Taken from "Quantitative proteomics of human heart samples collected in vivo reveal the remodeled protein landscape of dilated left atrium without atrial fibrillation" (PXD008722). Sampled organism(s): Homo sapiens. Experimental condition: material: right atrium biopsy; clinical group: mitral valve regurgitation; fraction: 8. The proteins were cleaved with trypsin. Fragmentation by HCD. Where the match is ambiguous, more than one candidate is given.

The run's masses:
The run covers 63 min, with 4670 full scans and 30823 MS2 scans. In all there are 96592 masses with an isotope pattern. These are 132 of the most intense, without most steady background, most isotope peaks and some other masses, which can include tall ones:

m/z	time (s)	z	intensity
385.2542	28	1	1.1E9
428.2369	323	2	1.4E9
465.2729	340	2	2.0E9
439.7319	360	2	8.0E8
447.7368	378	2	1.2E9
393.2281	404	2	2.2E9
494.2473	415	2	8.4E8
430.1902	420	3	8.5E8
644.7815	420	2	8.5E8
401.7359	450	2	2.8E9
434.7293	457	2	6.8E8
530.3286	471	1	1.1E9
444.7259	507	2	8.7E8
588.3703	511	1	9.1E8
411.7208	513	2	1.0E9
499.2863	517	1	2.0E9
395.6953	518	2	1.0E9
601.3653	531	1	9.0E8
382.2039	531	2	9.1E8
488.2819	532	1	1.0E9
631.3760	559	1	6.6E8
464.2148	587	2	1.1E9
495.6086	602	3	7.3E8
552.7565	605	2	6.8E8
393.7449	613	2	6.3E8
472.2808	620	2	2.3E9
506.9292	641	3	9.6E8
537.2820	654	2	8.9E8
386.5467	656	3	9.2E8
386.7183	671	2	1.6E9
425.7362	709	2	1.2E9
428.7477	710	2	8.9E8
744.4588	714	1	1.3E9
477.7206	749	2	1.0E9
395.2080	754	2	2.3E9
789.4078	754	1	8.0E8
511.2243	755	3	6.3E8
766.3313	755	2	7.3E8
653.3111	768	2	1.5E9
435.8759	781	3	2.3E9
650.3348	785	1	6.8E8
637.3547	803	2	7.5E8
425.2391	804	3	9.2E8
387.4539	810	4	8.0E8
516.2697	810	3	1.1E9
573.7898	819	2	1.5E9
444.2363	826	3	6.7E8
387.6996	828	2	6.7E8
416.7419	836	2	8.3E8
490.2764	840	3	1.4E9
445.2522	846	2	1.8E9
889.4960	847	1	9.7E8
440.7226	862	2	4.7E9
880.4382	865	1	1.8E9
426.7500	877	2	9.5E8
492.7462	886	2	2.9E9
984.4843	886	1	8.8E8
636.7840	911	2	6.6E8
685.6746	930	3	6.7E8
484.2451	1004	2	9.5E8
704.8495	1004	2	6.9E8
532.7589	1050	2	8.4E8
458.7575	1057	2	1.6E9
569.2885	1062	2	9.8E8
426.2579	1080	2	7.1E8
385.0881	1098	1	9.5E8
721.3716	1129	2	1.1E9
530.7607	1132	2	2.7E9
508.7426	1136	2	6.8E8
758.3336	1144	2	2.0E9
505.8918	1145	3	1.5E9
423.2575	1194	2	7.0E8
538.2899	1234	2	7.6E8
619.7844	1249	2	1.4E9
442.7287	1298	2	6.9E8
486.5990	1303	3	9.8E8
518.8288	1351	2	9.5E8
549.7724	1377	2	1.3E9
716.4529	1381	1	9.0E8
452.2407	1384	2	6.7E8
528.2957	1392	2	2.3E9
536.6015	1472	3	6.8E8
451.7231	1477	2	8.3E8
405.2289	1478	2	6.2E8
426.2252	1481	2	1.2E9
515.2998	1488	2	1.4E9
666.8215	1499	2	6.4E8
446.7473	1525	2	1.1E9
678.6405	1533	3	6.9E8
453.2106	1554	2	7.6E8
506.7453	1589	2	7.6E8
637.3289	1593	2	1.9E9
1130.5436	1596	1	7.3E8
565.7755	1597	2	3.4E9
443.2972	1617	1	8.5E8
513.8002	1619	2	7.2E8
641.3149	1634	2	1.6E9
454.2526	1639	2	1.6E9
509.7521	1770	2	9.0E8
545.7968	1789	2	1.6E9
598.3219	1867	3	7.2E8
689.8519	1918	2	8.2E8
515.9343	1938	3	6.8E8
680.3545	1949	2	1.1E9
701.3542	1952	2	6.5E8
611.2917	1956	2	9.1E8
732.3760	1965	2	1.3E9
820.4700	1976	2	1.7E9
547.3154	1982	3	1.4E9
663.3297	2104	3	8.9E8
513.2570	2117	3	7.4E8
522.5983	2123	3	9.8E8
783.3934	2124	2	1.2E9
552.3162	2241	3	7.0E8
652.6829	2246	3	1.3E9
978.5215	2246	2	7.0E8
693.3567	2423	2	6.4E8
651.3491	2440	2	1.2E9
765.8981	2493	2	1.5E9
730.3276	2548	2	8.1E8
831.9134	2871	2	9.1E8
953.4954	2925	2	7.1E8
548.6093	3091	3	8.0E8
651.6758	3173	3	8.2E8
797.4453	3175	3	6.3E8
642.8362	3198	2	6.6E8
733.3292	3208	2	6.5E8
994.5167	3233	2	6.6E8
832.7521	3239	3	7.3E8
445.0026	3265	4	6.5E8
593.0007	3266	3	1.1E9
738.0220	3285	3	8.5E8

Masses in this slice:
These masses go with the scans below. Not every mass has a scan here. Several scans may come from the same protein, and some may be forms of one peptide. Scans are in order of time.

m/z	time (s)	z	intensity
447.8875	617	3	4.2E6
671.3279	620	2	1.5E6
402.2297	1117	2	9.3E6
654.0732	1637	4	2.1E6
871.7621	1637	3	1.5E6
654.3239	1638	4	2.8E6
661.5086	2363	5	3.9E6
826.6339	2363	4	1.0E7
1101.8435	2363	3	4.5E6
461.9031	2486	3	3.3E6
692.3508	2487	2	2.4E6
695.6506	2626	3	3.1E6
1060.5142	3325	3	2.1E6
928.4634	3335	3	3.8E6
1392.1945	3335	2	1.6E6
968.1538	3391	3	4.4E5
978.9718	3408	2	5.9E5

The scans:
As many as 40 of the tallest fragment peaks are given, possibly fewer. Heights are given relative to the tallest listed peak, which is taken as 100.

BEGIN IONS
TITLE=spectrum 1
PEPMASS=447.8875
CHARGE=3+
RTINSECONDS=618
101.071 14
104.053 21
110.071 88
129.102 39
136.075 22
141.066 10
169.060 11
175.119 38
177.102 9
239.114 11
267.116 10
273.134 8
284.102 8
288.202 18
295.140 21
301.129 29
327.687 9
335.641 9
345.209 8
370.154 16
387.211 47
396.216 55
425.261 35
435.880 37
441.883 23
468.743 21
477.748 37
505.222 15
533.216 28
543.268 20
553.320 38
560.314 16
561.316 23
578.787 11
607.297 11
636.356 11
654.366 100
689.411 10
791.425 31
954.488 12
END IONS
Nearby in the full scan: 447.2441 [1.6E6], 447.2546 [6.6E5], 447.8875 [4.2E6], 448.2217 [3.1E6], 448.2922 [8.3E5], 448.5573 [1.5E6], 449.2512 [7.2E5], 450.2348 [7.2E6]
Call: QGAMYHTQHLR (firm)
From: Tensin-1 (TNS1, Q9HBL0)
Marked peaks:
a1 101.071
immonium M 104.053
immonium H 110.071
immonium Y 136.075
b2-NH3 169.060
y1 175.119
b3-H2O 239.114
YH-CO internal 273.134
y2 288.202
YH internal 301.129
y5++ 327.687
b6-H2O++ 335.641
b4-H2O 370.154
y6-H2O++ 387.211
y6++ 396.216
y3 425.261
precursor-H2O+++ 441.883
y7-H2O++ 468.743
y7++ 477.748
b5-H2O 533.216
y8++ 543.268
y4 553.320
y9++ 578.787
y10++ 607.297
y5-H2O 636.356
y5 654.366
y6 791.425
y7 954.488

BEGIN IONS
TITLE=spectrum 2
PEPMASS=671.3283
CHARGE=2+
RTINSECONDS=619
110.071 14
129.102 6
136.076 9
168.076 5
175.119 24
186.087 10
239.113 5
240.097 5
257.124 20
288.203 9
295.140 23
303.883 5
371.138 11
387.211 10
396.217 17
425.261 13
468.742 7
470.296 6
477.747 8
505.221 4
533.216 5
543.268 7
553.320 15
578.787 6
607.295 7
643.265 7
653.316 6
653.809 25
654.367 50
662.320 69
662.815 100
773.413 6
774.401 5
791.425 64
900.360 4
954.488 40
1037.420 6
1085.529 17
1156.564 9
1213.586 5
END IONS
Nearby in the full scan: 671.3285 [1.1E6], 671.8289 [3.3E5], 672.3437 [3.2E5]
Same neutral mass as scan 1, at another charge and at about the same time. The peaks in common include scan 1's y5, y6, y6++, y7, y7++, y8++, y9++ and y10++.
Call: QGAMYHTQHLR (firm)
From: Tensin-1 (TNS1, Q9HBL0)
Marked peaks:
immonium H 110.071
immonium Y 136.076
b2-H2O 168.076
y1 175.119
b2 186.087
b3-H2O 239.113
b3-NH3 240.097
b3 257.124
y2 288.203
b4-NH3 371.138
y6-H2O++ 387.211
y6++ 396.217
y3 425.261
y7-H2O++ 468.742
y7++ 477.747
b5-H2O 533.216
y8++ 543.268
y4 553.320
y9++ 578.787
y10++ 607.295
y5 654.367
precursor-H2O++ 662.320
precursor-NH3++ 662.815
y6-H2O 773.413
y6-NH3 774.401
y6 791.425
b8-NH3 900.360
y7 954.488
b9-NH3 1037.420
y8 1085.529
y9 1156.564
y10 1213.586

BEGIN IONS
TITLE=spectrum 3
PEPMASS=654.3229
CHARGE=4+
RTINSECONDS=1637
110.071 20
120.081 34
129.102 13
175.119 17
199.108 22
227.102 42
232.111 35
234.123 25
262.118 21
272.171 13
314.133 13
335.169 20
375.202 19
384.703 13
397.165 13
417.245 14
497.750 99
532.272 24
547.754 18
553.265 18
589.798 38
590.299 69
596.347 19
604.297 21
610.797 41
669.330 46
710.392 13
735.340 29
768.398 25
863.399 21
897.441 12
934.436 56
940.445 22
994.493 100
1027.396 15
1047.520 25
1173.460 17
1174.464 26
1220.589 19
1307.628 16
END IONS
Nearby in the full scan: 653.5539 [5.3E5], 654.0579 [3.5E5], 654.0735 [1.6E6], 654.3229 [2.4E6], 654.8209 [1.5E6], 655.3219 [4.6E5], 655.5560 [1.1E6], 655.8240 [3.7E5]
Call: C(cam)VHGKGPTEQLVSPEPEVHDIER via the M+1 peak (firm)
From: Protein phosphatase 1A (PPM1A, P35813)
Marked peaks:
immonium H 110.071
y1 175.119
PT internal 199.108
PE internal 227.102
a2 232.111
SPE internal 314.133
y5++ 335.169
y6++ 384.703
b3 397.165
y3 417.245
y8++ 497.750
y4 532.272
b10++ 547.754
y9-H2O++ 553.265
b11++ 604.297
y10++ 610.797
y5 669.330
y6 768.398
y7 897.441
y8 994.493
y10 1220.589
y11 1307.628

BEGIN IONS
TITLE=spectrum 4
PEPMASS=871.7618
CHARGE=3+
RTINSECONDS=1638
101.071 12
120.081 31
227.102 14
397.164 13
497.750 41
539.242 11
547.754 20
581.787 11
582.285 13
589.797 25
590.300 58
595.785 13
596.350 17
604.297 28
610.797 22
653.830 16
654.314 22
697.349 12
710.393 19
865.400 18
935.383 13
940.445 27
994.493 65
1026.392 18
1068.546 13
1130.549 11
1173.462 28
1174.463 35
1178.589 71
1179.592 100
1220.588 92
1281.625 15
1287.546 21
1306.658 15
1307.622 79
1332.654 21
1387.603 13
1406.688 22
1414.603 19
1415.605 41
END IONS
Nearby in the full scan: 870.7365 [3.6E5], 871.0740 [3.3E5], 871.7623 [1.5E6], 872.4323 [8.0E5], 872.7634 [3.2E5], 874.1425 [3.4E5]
Call: C(cam)VHGKGPTEQLVSPEPEVHDIER (good)
From: Protein phosphatase 1A (PPM1A, P35813)
Marked peaks:
immonium Q 101.071
PE internal 227.102
b3 397.164
y8++ 497.750
b10-NH3++ 539.242
b10++ 547.754
b5 582.285
b11-NH3++ 595.785
b11++ 604.297
y10++ 610.797
b12++ 653.830
y11++ 654.314
b13++ 697.349
y8 994.493
y10 1220.588
b12 1306.658
y11 1307.622
y12 1406.688

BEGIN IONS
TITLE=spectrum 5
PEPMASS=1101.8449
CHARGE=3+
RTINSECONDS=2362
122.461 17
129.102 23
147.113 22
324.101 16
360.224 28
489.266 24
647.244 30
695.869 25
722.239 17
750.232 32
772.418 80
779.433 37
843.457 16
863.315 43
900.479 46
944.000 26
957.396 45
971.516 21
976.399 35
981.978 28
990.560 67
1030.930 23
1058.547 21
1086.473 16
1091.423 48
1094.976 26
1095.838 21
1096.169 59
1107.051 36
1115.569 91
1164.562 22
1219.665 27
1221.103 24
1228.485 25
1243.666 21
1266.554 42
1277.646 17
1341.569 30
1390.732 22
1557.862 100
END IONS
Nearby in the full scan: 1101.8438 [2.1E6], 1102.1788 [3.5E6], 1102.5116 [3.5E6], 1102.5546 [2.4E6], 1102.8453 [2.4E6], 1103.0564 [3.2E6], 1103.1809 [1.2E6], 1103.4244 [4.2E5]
Call: YC(cam)C(cam)EHLLDHITNNQDFKGSAGAPSVENVK (firm)
From: Protein phosphatase 1A (PPM1A, P35813)
Marked peaks:
y1-H2O 129.102
y1 147.113
b2 324.101
y3 360.224
y4 489.266
y14++ 695.869
a5 722.239
b5 750.232
y7 772.418
y8 843.457
b6 863.315
y9 900.479
b15++ 957.396
y10 971.516
b7 976.399
y19++ 981.978
b16++ 1030.930
y11 1058.547
b17-NH3++ 1086.473
b8 1091.423
b17++ 1094.976
precursor-H2O+++ 1095.838
precursor-NH3+++ 1096.169
y21++ 1107.051
y12 1115.569
y22++ 1164.562
y23++ 1221.103
b9 1228.485
y13 1243.666
b22++ 1266.554
y24++ 1277.646
b10 1341.569
y14 1390.732

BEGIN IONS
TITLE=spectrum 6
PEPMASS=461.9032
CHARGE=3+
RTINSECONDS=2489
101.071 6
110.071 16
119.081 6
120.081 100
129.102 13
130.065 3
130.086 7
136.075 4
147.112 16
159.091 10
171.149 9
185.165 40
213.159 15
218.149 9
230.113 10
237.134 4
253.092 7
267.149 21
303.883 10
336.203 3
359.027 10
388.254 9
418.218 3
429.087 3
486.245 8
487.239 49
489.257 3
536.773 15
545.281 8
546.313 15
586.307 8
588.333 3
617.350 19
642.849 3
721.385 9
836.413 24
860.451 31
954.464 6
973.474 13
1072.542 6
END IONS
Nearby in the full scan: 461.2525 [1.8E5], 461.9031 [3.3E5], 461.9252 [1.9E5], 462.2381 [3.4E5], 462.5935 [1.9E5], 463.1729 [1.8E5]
Call: FFTQGWAGWRK (firm)
From: A-kinase anchor protein 12 (AKAP12, Q02952)
Marked peaks:
immonium Q 101.071
immonium F 120.081
y1-H2O 129.102
y1-NH3 130.086
y1 147.112
immonium W 159.091
TQ internal 230.113
a2 267.149
y8-NH3++ 486.245
y9-NH3++ 536.773
y9++ 545.281
y4 546.313
y5 617.350
y7 860.451
Probably co-isolated: VLVVHDGFEGLAK (3+), giving b2 213.159, y2 218.149, y4 388.254, y7 721.385, y8 836.413, y9 973.474, y10 1072.542

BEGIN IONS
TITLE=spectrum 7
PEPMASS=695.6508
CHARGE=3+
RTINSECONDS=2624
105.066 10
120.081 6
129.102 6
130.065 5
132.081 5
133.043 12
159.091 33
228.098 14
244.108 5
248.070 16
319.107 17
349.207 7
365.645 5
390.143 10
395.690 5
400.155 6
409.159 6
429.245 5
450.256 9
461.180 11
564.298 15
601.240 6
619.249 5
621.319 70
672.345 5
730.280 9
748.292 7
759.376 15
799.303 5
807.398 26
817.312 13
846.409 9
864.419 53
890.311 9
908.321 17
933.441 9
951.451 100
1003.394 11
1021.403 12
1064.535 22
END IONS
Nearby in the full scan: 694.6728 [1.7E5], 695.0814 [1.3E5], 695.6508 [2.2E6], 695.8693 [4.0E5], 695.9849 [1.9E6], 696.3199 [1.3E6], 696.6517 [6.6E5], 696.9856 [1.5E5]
Call: unknown

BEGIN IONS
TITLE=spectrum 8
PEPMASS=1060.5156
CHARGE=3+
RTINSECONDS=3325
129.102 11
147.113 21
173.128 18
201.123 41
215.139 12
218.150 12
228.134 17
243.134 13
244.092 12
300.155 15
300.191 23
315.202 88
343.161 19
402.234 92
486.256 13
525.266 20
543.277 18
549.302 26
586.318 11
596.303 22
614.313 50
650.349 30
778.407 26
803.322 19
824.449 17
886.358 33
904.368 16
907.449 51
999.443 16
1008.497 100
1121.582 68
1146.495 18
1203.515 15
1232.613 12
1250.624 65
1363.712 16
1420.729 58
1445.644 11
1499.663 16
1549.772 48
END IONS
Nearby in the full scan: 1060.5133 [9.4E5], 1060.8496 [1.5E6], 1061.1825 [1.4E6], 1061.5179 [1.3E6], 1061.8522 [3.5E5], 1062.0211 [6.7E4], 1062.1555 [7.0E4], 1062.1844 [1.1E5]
Call: SLVQDAPLSDC(cam)TETIEGLELTEQTFSPAK (firm)
From: Isoform 4 of Alpha-adducin (ADD1, P35611-4)
Marked peaks:
y1-H2O 129.102
y1 147.113
a2 173.128
b2 201.123
TI internal 215.139
y2 218.150
VQ internal 228.134
IE internal 243.134
QD internal 244.092
IEG internal 300.155
b3 300.191
y3 315.202
VQD internal 343.161
y4 402.234
b5-H2O 525.266
b5 543.277
y5 549.302
a6 586.318
b6-H2O 596.303
b6 614.313
y6 650.349
y7 778.407
b8 824.449
y8 907.449
y9 1008.497
y10 1121.582
y11-H2O 1232.613
y11 1250.624
y12 1363.712
y13 1420.729
b14-H2O 1499.663
y14 1549.772

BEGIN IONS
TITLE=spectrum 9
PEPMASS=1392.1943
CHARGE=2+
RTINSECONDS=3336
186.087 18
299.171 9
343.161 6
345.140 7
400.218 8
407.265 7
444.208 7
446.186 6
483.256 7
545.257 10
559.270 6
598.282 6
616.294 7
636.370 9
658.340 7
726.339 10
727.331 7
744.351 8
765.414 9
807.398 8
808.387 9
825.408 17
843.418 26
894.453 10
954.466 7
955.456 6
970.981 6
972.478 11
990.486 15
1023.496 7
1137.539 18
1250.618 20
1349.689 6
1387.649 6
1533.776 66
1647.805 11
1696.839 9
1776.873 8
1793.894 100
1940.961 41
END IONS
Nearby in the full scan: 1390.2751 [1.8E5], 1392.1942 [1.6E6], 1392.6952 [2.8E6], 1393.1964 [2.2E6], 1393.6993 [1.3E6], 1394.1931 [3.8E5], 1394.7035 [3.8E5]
Call: GQLTTDQVFPYPSVLNEEQ(deam)TQFLK (good)
From: Very long-chain specific acyl-CoA dehydrogenase, mitochondrial (ACADVL, P49748)
Marked peaks:
b2 186.087
b3 299.171
DQV internal 343.161
TDQ internal 345.140
b4 400.218
y3 407.265
TDQV internal 444.208
TTDQ internal 446.186
b5-H2O 483.256
b6-H2O 598.282
b6 616.294
y5 636.370
b7-H2O 726.339
b7-NH3 727.331
b7 744.351
y6 765.414
b8-H2O 825.408
b8 843.418
y7 894.453
y16++ 970.981
b9-H2O 972.478
b9 990.486
y8 1023.496
y9 1137.539
y11 1349.689
y14 1696.839
y15-NH3 1776.873
y15 1793.894
y16 1940.961

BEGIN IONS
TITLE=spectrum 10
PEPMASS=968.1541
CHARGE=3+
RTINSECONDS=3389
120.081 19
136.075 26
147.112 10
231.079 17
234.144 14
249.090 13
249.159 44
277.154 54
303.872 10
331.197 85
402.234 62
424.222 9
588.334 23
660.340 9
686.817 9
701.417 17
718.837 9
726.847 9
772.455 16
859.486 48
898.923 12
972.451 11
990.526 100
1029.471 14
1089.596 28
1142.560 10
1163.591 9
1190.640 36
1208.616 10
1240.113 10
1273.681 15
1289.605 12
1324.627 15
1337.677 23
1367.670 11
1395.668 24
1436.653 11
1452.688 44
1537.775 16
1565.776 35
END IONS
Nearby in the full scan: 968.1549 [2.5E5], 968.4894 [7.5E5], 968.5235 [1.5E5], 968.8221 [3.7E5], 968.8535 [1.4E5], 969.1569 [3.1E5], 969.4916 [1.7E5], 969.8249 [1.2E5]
Call: IYFPIRDSW(diox)NAGIM(ox)TVMSALSVAPSK (fair)
From: MICOS complex subunit MIC13 (MICOS13, Q5XKP0), if the peptide is right
Marked peaks:
immonium F 120.081
immonium Y 136.075
y1 147.112
M(ox)T-H2O internal 231.079
y2 234.144
M(ox)T internal 249.090
a2 249.159
b2 277.154
y3 331.197
y4 402.234
b3 424.222
y6 588.334
y13-H2O++ 660.340
y7 701.417
b12++ 726.847
y8 772.455
y9 859.486
b15-NH3++ 898.923
y10 990.526
y11 1089.596
y12 1190.640
y23++ 1240.113
y13-CH4SO 1273.681
b10 1324.627
y13 1337.677
a11 1367.670
b11 1395.668
b12 1452.688
a13 1537.775
b13 1565.776

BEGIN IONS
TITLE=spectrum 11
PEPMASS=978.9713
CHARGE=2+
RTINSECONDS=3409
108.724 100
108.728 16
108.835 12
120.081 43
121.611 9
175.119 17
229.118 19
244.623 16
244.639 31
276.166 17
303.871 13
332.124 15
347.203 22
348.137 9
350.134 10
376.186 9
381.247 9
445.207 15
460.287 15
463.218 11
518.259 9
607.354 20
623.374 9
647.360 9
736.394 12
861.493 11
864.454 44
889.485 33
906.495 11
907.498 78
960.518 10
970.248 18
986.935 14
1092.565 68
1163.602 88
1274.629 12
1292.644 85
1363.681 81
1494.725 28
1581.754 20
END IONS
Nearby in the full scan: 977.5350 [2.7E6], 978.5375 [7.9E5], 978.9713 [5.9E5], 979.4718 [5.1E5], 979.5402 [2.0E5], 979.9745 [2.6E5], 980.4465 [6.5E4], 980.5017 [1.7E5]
Call: LDFSMAEALN(deam)QEFLATR (firm)
From: Peripherin (PRPH, P41219)
Marked peaks:
immonium F 120.081
y1 175.119
b2 229.118
y2 276.166
MAE internal 332.124
y3 347.203
DFS internal 350.134
b3 376.186
b4-H2O 445.207
y4 460.287
b4 463.218
QEFL internal 518.259
y5 607.354
y6 736.394
y7 864.454
y9 1092.565
y10 1163.602
y11-H2O 1274.629
y11 1292.644
y12 1363.681
y13 1494.725
y14 1581.754

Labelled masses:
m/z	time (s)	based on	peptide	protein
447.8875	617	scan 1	QGAMYHTQHLR	TNS1
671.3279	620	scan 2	QGAMYHTQHLR	TNS1
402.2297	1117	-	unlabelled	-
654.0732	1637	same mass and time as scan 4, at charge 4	C(cam)VHGKGPTEQLVSPEPEVHDIER	PPM1A
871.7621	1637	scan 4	C(cam)VHGKGPTEQLVSPEPEVHDIER	PPM1A
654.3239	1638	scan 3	C(cam)VHGKGPTEQLVSPEPEVHDIER via the M+1 peak	PPM1A
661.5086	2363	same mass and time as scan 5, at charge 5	YC(cam)C(cam)EHLLDHITNNQDFKGSAGAPSVENVK	PPM1A
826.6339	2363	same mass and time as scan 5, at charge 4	YC(cam)C(cam)EHLLDHITNNQDFKGSAGAPSVENVK	PPM1A
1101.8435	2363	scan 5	YC(cam)C(cam)EHLLDHITNNQDFKGSAGAPSVENVK	PPM1A
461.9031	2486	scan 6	FFTQGWAGWRK	AKAP12
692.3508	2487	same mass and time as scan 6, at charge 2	FFTQGWAGWRK	AKAP12
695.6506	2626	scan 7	unlabelled	-
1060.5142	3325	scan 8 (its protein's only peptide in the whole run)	SLVQDAPLSDC(cam)TETIEGLELTEQTFSPAK	ADD1 (rests on one peptide)
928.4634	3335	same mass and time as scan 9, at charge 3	GQLTTDQVFPYPSVLNEEQ(deam)TQFLK	ACADVL
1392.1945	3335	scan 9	GQLTTDQVFPYPSVLNEEQ(deam)TQFLK	ACADVL
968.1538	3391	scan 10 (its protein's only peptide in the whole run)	IYFPIRDSW(diox)NAGIM(ox)TVMSALSVAPSK (uncertain)	MICOS13, if the peptide is right (rests on one peptide)
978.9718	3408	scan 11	LDFSMAEALN(deam)QEFLATR	PRPH

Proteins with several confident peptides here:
- Scans 3, 4 and 5: 2 peptides of Protein phosphatase 1A (PPM1A, P35813). These scans cover residues 70-98 and 204-226 of its 382 residues.